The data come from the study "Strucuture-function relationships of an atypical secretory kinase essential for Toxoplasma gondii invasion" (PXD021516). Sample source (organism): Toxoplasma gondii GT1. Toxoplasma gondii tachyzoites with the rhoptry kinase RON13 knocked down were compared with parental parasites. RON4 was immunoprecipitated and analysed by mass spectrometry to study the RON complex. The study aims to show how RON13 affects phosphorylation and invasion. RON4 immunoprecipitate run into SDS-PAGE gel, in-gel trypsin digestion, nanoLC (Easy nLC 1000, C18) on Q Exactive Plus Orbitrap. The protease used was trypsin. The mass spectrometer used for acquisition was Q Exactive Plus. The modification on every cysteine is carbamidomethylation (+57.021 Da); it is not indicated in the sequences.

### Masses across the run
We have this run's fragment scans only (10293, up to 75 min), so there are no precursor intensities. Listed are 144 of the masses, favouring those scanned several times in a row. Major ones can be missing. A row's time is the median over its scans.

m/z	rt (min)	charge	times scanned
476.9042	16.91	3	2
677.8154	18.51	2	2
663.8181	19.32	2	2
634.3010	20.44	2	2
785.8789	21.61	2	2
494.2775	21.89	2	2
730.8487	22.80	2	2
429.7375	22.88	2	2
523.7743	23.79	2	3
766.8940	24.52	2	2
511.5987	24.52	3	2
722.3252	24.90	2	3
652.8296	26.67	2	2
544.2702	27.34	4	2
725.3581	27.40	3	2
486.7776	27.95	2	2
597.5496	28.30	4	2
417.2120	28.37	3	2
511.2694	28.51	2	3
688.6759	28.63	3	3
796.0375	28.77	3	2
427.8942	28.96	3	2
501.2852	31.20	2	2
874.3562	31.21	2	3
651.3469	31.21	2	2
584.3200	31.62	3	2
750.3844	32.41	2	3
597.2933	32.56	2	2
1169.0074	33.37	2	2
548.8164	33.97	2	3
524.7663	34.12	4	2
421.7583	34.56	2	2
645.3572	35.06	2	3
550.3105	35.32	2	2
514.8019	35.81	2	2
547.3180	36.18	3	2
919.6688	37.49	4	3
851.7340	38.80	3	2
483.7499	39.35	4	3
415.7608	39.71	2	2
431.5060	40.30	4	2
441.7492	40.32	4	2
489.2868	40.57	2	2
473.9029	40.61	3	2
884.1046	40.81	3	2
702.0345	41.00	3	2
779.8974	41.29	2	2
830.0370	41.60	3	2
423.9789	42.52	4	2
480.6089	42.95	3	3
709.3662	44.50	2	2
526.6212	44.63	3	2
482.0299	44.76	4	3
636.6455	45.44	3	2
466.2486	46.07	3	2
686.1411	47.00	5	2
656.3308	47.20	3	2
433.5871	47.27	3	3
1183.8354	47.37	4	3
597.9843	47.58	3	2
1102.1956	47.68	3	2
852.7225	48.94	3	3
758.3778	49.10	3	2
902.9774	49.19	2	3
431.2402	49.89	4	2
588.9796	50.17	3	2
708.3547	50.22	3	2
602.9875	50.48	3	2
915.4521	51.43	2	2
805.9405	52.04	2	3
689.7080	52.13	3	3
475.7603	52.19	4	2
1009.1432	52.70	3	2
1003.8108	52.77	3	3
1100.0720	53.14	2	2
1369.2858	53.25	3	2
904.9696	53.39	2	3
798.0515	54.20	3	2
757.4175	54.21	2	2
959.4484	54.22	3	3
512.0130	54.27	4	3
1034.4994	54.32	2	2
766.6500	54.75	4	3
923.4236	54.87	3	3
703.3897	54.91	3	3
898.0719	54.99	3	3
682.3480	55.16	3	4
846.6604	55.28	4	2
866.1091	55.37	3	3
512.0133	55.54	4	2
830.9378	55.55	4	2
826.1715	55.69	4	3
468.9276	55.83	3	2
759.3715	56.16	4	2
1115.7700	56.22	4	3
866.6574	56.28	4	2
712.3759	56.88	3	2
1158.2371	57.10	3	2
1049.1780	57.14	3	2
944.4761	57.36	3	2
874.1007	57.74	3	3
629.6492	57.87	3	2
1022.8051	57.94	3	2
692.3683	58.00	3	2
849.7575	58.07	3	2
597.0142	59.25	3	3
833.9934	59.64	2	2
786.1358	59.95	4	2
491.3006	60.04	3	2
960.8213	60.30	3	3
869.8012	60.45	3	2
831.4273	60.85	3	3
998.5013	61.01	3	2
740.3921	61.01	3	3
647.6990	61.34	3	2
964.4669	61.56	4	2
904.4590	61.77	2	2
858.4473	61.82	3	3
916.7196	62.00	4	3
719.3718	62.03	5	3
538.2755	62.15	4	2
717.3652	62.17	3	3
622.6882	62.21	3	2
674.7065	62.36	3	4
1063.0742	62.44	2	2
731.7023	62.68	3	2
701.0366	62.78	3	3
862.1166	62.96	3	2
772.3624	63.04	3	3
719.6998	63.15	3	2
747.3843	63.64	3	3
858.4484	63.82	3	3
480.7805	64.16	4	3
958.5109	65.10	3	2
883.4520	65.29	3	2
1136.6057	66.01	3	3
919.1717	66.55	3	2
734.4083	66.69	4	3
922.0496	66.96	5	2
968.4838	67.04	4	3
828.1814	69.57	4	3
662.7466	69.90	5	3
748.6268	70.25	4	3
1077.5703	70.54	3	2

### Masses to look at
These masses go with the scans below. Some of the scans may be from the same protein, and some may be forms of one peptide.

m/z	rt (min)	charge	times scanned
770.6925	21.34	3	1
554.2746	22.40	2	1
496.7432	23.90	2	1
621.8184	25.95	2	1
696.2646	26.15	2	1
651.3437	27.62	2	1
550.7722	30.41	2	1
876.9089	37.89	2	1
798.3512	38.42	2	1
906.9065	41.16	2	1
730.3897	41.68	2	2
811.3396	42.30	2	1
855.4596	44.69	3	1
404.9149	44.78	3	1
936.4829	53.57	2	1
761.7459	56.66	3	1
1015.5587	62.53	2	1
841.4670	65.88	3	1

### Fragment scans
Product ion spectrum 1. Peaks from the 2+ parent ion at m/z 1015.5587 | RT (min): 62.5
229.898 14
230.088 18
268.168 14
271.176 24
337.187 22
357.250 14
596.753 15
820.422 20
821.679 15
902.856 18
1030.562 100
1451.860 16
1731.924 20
Peak identities: 820.422 y9, 1030.562 y11, 1731.924 y18, 268.168 internal IPG
First choice: GGAIPGLSFSLPIGIFGGGGQK (prob. 60%); else another sequence or form (prob. 40%)
Protein: Putative ATP-dependent hsl protease ATP-binding subunit hslU (TGGT1_210730, S7UKN3), if the peptide is right

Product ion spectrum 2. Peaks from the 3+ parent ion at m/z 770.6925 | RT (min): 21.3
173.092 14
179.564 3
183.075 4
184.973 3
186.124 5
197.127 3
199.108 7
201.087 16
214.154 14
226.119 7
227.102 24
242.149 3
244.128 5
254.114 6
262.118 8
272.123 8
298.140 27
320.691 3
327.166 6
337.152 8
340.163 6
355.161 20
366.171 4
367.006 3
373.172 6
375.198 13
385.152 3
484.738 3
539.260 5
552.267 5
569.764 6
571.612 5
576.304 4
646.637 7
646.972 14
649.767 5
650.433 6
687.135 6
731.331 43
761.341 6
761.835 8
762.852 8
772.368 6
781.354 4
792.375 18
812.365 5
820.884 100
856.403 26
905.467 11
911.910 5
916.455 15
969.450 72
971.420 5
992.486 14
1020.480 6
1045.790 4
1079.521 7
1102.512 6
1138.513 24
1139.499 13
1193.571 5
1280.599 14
Peak identities: 375.198 y3, 731.331 y7, 366.171 y7^2, 916.455 y9, 1102.512 y11, 820.884 y17^2, 856.403 y18^2, 969.450 y20^2, 201.087 b2, 272.123 b3, 373.172 b4, 812.365 y17-17^2, 183.075 b2-18, 254.114 b3-18, 355.161 b4-18, 173.092 a2, 244.128 a3, 186.124 internal GK, 199.108 internal TP, 226.119 internal APG, 227.102 internal PE, 298.140 internal PEA, 340.163 internal PGGQ, 539.260 internal PGGQQA
First choice: EAATPEAPGGQQAGEGKPSGDAER (prob. 90%)
Protein: Uncharacterized protein (TGGT1_219710, S7V1S4)

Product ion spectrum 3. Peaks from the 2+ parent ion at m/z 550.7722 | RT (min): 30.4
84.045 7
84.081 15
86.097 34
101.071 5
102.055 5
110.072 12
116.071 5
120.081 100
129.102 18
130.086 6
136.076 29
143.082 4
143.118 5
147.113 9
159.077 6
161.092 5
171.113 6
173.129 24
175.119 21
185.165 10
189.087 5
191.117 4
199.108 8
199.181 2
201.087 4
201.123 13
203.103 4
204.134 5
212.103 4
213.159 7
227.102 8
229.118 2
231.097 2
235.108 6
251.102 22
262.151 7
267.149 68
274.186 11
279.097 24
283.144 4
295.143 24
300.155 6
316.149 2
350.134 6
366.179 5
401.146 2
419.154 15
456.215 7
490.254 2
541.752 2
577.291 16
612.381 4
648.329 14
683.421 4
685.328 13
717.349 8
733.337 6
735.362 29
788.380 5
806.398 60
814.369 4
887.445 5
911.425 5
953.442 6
Peak identities: 175.119 y1, 274.186 y2, 577.291 y5, 648.329 y6, 735.362 y7, 806.398 y8, 295.143 b2, 366.179 b3, 717.349 y7-18, 788.380 y8-18, 267.149 a2, 159.077 internal AS, 201.123 internal EV-28, 229.118 internal EV, 316.149 internal SEV, 84.045 E-18 immonium, 102.055 E immonium, 120.081 F immonium
First choice: FFASASSEVR (prob. 99%)
Protein: Myosin-B/C (O00936)

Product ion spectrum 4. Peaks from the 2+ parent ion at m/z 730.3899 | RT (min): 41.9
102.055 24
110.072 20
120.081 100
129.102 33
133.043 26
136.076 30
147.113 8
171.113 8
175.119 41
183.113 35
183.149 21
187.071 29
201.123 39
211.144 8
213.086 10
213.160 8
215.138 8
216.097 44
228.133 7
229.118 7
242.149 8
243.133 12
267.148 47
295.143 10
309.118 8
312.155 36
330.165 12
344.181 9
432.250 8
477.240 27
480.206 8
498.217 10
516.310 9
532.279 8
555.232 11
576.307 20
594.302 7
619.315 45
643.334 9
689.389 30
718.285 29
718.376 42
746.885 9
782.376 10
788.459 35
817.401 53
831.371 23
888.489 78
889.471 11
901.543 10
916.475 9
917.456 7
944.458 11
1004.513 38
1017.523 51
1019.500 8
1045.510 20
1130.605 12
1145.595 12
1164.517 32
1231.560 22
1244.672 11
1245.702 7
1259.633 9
Peak identities: 175.119 y1, 532.279 y5, 619.315 y6, 718.376 y7, 888.489 y9, 1017.523 y10, 1130.605 y11, 201.123 b2, 330.165 b3, 183.113 b2-18, 312.155 b3-18, 344.181 internal TEL, 102.055 E immonium
First choice: VTELEGLVSQASAR (prob. 99%)
Protein: DNA-directed RNA polymerase II RPB3 (TGGT1_238190, S7UQW7)

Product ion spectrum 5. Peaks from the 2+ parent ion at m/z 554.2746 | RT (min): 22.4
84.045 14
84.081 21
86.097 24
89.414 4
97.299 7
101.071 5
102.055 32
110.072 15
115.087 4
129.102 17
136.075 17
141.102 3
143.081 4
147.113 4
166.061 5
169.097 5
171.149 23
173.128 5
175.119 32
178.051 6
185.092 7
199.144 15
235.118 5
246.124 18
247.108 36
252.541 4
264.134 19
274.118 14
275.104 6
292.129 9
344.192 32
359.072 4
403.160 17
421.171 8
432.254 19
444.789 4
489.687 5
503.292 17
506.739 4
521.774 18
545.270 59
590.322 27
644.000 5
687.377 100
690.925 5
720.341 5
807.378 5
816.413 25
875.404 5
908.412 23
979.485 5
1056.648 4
Peak identities: 175.119 y1, 432.254 y4, 503.292 y5, 590.322 y6, 687.377 y7, 344.192 y7^2, 816.413 y8, 979.485 y9, 292.129 b2, 421.171 b3, 274.118 b2-18, 275.104 b2-17, 403.160 b3-18, 101.071 a1, 264.134 a2, 545.270 precursor-18^2, 185.092 internal PS, 84.045 E-18 immonium, 102.055 E immonium, 136.075 Y immonium
First choice: QYEPSAGTVR (prob. 99%)
Protein: ATP-binding cassette transporter ABC.B1 (TGGT1_260310, A0A125YUY7)

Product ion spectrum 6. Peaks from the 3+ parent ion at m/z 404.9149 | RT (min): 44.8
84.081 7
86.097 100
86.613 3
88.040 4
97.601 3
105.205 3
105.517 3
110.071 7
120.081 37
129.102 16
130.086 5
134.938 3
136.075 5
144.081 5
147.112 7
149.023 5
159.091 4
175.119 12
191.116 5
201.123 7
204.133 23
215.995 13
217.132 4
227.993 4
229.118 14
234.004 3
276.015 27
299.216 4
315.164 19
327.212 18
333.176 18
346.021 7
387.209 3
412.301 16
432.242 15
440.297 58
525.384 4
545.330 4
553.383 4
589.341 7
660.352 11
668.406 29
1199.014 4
Peak identities: 147.112 y1, 204.133 y2, 333.176 y3, 432.242 y4, 545.330 y5, 660.352 y6, 327.212 b3, 440.297 b4, 553.383 b5, 668.406 b6, 129.102 y1-18, 130.086 y1-17, 315.164 y3-18, 299.216 a3, 412.301 a4, 525.384 a5, 201.123 internal LD-28, 229.118 internal LD, 84.081 K-17 immonium, 86.097 L/I immonium, 88.040 D immonium
First choice: RAVLLDLVEGK (prob. 99%)
Protein: Putative myosin heavy chain (TGGT1_258060, S7W7F1)

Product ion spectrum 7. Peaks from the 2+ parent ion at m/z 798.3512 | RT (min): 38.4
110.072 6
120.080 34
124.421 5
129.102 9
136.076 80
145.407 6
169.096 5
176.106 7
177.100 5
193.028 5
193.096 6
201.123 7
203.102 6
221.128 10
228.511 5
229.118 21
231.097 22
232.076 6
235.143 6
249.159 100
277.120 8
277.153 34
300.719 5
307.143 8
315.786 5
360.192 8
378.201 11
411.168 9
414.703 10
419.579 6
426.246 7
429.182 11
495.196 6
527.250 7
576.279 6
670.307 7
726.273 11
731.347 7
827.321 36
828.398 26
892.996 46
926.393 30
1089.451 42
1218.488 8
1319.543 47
Peak identities: 307.143 y2, 726.273 y5, 827.321 y6, 926.393 y7, 1089.451 y8, 1218.488 y9, 1319.543 y10, 277.153 b2, 378.201 b3, 670.307 b5, 129.102 y1-18, 360.192 b3-18, 249.159 a2, 201.123 internal VT, 203.102 internal TE-28, 231.097 internal TE, 136.076 Y immonium
First choice: YITEYVTCQMCK (prob. 99%)
Protein: Putative eukaryotic initiation factor-2 beta (TGGT1_235540, A0A125YH35)

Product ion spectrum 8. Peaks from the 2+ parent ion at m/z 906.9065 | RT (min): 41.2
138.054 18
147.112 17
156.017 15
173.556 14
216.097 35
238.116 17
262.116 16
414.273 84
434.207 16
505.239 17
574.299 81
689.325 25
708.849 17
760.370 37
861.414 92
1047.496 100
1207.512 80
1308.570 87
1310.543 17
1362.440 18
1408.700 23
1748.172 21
Peak identities: 147.112 y1, 414.273 y4, 574.299 y5, 689.325 y6, 760.370 y7, 861.414 y8, 1047.496 y9, 1207.512 y10, 1308.570 y11, 505.239 b5, 216.097 internal TN, 262.116 internal NF
First choice: AATNFTCWTADCPAVK (prob. 99%)
Protein: Myosin-B/C (O00936)

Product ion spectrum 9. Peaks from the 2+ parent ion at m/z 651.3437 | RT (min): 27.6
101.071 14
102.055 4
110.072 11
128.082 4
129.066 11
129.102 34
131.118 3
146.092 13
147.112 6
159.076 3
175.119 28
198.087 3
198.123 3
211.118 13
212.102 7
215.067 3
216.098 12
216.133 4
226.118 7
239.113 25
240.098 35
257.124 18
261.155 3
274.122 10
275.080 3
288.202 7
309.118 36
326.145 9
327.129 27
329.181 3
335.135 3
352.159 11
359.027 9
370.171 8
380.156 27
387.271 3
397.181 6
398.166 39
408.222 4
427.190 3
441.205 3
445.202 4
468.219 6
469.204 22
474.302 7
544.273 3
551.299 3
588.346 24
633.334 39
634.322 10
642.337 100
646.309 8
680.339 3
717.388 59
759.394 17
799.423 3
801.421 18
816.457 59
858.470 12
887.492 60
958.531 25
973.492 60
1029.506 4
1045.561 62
Peak identities: 175.119 y1, 387.271 y3, 474.302 y4, 588.346 y5, 717.388 y6, 816.457 y7, 887.492 y8, 958.531 y9, 1045.561 y10, 257.124 b2, 799.423 y7-17, 239.113 b2-18, 240.098 b2-17, 326.145 b3-18, 327.129 b3-17, 397.181 b4-18, 398.166 b4-17, 468.219 b5-18, 469.204 b5-17, 101.071 a1, 642.337 precursor-18^2, 159.076 internal SA, 198.087 internal QS-18, 216.098 internal QS, 329.181 internal SAAV, 102.055 E immonium
First choice: QQSAAVENSLVR (prob. 98%)
Protein: Putative myosin heavy chain (TGGT1_258060, S7W7F1)

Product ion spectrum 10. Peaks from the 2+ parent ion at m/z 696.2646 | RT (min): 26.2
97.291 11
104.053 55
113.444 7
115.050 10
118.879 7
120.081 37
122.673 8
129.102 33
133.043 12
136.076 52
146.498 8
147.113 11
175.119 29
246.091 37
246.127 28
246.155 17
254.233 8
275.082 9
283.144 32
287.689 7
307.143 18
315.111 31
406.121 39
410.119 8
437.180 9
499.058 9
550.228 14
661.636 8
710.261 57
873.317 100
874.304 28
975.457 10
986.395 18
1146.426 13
Peak identities: 147.113 y1, 307.143 y2, 550.228 y4, 710.261 y5, 873.317 y6, 986.395 y7, 1146.426 y8, 246.091 b2, 406.121 b3, 129.102 y1-18, 275.082 internal NC, 104.053 M immonium, 133.043 C(cam) immonium, 136.076 Y immonium
First choice: MNCIYCDQCK (prob. 99%)
Protein: DNA-directed RNA polymerase II RPB3 (TGGT1_238190, S7UQW7)

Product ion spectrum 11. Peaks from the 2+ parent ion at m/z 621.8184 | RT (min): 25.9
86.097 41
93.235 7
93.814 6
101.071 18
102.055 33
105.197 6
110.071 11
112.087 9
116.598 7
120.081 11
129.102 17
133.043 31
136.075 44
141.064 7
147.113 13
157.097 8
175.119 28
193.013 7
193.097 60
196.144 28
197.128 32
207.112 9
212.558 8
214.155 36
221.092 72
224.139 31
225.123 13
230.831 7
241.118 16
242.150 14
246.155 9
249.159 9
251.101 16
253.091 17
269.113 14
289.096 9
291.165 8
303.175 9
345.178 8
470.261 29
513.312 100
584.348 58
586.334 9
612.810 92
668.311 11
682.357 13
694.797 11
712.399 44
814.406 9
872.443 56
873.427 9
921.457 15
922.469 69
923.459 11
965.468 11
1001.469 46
Peak identities: 175.119 y1, 303.175 y2, 513.312 y4, 584.348 y5, 712.399 y6, 872.443 y7, 1001.469 y8, 242.150 b2, 224.139 b2-18, 225.123 b2-17, 101.071 a1, 214.155 a2, 612.810 precursor-18^2, 289.096 internal CQ, 86.097 L/I immonium, 102.055 E immonium, 112.087 R-17 immonium, 133.043 C(cam) immonium
First choice: QLECQAPLQR (prob. 99%)
Protein: Uncharacterized protein (TGGT1_219710, S7V1S4)

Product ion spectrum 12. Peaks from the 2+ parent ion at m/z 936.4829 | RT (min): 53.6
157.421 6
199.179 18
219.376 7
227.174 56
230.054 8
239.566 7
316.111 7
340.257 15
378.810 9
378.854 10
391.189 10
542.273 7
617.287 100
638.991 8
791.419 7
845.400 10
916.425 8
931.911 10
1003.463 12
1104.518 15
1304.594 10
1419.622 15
Peak identities: 391.189 y3, 617.287 y5, 845.400 y7, 916.425 y8, 1003.463 y9, 1104.518 y10, 1304.594 y12, 1419.622 y13, 227.174 b2, 340.257 b3, 199.179 a2, 316.111 internal DEA
First choice: LLILDEATSALDPESER (prob. 99%)
Protein: ATP-binding cassette transporter ABC.B1 (TGGT1_260310, A0A125YUY7)

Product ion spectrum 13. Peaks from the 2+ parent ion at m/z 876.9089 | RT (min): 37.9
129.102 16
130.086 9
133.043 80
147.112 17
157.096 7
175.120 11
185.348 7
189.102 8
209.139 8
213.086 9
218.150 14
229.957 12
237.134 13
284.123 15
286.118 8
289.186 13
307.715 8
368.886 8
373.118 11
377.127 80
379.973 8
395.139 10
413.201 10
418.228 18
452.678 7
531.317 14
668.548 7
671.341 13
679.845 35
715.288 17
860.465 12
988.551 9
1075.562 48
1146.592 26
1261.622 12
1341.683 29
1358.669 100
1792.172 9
Peak identities: 147.112 y1, 218.150 y2, 289.186 y3, 418.228 y4, 531.317 y5, 860.465 y8, 1075.562 y10, 1146.592 y11, 1261.622 y12, 1358.669 y13, 679.845 y13^2, 395.139 b3, 129.102 y1-18, 130.086 y1-17, 671.341 y13-17^2, 377.127 b3-18, 213.086 internal PD, 284.123 internal PDA, 373.118 internal CPD, 133.043 C(cam) immonium
First choice: FSCPDASQTDIIEAAK (prob. 99%)
Protein: ATP-binding cassette transporter ABC.B1 (TGGT1_260310, A0A125YUY7)

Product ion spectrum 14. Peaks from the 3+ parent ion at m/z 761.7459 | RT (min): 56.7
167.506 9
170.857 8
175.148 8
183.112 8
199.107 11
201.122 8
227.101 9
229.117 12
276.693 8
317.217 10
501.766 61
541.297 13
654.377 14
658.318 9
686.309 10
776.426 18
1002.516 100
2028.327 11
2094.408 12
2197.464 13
Peak identities: 317.217 y3, 776.426 y7, 1002.516 y9, 501.766 y9^2, 229.117 b2, 541.297 b5, 654.377 b6, 201.122 a2, 199.107 internal PE-28, 227.101 internal PE, 686.309 internal PESSWV
First choice: EVAQLLLEQSGIPESSWVIGK (prob. 90%)
Protein: Myosin-B/C (O00936)

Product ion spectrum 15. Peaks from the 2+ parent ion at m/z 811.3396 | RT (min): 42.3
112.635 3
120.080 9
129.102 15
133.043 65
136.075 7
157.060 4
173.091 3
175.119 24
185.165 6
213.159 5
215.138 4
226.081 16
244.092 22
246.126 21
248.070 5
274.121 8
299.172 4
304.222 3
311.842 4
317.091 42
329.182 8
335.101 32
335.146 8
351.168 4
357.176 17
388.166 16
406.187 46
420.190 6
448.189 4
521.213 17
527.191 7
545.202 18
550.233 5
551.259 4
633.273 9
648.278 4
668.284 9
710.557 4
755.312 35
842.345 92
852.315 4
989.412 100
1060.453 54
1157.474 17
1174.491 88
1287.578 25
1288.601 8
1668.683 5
Peak identities: 175.119 y1, 335.146 y2, 406.187 y3, 521.213 y4, 668.284 y5, 755.312 y6, 842.345 y7, 989.412 y8, 1060.453 y9, 1174.491 y10, 1287.578 y11, 335.101 b3, 448.189 b4, 633.273 b6, 1157.474 y10-17, 157.060 b2-18, 317.091 b3-18, 545.202 b5-17, 420.190 a4, 246.126 internal CL-28, 248.070 internal SC, 274.121 internal CL, 299.172 internal LNA, 388.166 internal CLN, 120.080 F immonium, 133.043 C(cam) immonium
First choice: SSCLNAFSSFDACR (prob. 99%)
Protein: Putative myosin heavy chain (TGGT1_258060, S7W7F1)

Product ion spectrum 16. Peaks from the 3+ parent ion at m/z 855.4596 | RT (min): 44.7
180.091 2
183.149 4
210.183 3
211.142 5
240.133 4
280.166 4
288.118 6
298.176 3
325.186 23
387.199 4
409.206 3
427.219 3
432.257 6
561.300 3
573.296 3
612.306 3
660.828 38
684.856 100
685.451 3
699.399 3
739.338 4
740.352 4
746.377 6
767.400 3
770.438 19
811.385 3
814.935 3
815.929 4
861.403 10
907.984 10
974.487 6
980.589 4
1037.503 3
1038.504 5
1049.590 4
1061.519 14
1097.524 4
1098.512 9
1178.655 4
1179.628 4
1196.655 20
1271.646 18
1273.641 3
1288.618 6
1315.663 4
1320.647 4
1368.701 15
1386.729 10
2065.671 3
Peak identities: 432.257 y4, 561.300 y5, 746.377 y7, 861.403 y8, 974.487 y9, 1061.519 y10, 1271.646 y12, 1368.701 y13, 684.856 y13^2, 699.399 b6, 770.438 b7, 980.589 b9, 1196.655 b11, 1049.590 b10-18, 1178.655 b11-18, 1179.628 b11-17, 183.149 internal PL-28, 211.142 internal PL, 280.166 internal PLS-18, 288.118 internal EGT, 298.176 internal PLS, 427.219 internal PLSE
First choice: KLQETVAPLSEPPLSLDNAEGTVR (prob. 90%)
Protein: Putative ATP-dependent hsl protease ATP-binding subunit hslU (TGGT1_210730, S7UKN3)

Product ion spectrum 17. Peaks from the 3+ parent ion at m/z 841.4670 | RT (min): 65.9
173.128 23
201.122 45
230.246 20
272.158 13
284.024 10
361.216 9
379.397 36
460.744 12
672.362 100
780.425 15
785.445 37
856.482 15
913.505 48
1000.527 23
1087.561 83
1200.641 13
Peak identities: 672.362 y6, 785.445 y7, 856.482 y8, 913.505 y9, 1000.527 y10, 1087.561 y11, 1200.641 y12, 201.122 b2, 272.158 b3, 173.128 a2
First choice: SLAPELAAQVAASLISSGALPSEALR (prob. 90%)
Protein: Uncharacterized protein (TGGT1_219710, S7V1S4)

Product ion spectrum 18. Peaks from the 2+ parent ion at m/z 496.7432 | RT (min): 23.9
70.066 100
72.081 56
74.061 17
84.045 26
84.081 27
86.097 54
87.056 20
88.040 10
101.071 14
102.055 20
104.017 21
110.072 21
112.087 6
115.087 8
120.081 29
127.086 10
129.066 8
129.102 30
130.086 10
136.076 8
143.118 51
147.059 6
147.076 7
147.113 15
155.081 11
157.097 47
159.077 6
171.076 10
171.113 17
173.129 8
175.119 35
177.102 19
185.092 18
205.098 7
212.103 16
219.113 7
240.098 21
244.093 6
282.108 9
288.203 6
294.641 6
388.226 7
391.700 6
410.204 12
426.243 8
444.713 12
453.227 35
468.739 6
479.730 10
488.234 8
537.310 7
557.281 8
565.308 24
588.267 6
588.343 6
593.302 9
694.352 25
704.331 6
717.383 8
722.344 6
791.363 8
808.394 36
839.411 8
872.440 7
Peak identities: 175.119 y1, 288.203 y2, 565.308 y4, 694.352 y5, 808.394 y6, 453.227 y7^2, 185.092 b2, 791.363 y6-17, 444.713 y7-17^2, 282.108 b3-17, 157.097 a2, 488.234 precursor-17^2, 70.066 P immonium, 84.045 E-18 immonium, 86.097 L/I immonium, 87.056 N immonium, 102.055 E immonium, 112.087 R-17 immonium, 136.076 Y immonium
First choice: SPNENYLR (prob. 99%)
Protein: Myosin-B/C (O00936)

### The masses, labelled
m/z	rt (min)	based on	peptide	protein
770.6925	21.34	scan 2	EAATPEAPGGQQAGEGKPSGDAER	Uncharacterized protein (S7V1S4)
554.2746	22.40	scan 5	QYEPSAGTVR	ATP-binding cassette transporter ABC.B1 (A0A125YUY7)
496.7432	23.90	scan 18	SPNENYLR	Myosin-B/C (O00936)
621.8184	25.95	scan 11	QLECQAPLQR	Uncharacterized protein (S7V1S4)
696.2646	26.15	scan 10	MNCIYCDQCK	DNA-directed RNA polymerase II RPB3 (S7UQW7)
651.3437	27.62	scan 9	QQSAAVENSLVR	Putative myosin heavy chain (S7W7F1)
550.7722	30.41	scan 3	FFASASSEVR	Myosin-B/C (O00936)
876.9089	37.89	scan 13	FSCPDASQTDIIEAAK	ATP-binding cassette transporter ABC.B1 (A0A125YUY7)
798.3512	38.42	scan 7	YITEYVTCQMCK	Putative eukaryotic initiation factor-2 beta (A0A125YH35)
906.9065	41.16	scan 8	AATNFTCWTADCPAVK	Myosin-B/C (O00936)
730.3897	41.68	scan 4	VTELEGLVSQASAR	DNA-directed RNA polymerase II RPB3 (S7UQW7)
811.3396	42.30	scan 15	SSCLNAFSSFDACR	Putative myosin heavy chain (S7W7F1)
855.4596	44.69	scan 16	KLQETVAPLSEPPLSLDNAEGTVR	Putative ATP-dependent hsl protease ATP-binding subunit hslU (S7UKN3)
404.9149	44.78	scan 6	RAVLLDLVEGK	Putative myosin heavy chain (S7W7F1)
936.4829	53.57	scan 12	LLILDEATSALDPESER	ATP-binding cassette transporter ABC.B1 (A0A125YUY7)
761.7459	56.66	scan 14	EVAQLLLEQSGIPESSWVIGK	Myosin-B/C (O00936)
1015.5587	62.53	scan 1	GGAIPGLSFSLPIGIFGGGGQK (uncertain)	Putative ATP-dependent hsl protease ATP-binding subunit hslU (S7UKN3), if the peptide is right
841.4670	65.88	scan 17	SLAPELAAQVAASLISSGALPSEALR	Uncharacterized protein (S7V1S4)

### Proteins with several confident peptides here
- Scans 2, 11 and 17: 3 peptides of Uncharacterized protein (TGGT1_219710, S7V1S4). These scans cover residues 809-832, 1418-1443 and 1542-1551 of its 1893 residues.
- Scans 3, 8, 14 and 18: 4 peptides of Myosin-B/C (O00936). These scans cover residues 39-54, 215-224, 742-762 and 913-920 of its 1171 residues.
- Scans 4 and 10: 2 peptides of DNA-directed RNA polymerase II RPB3 (TGGT1_238190, S7UQW7). These scans cover residues 389-398 and 446-459 of its 484 residues.
- Scans 5, 12 and 13: 3 peptides of ATP-binding cassette transporter ABC.B1 (TGGT1_260310, A0A125YUY7). These scans cover residues 442-451, 1193-1208 and 1254-1270 of its 1345 residues.
- Scans 6, 9 and 15: 3 peptides of Putative myosin heavy chain (TGGT1_258060, S7W7F1). These scans cover residues 153-166, 172-183 and 198-208 of its 208 residues.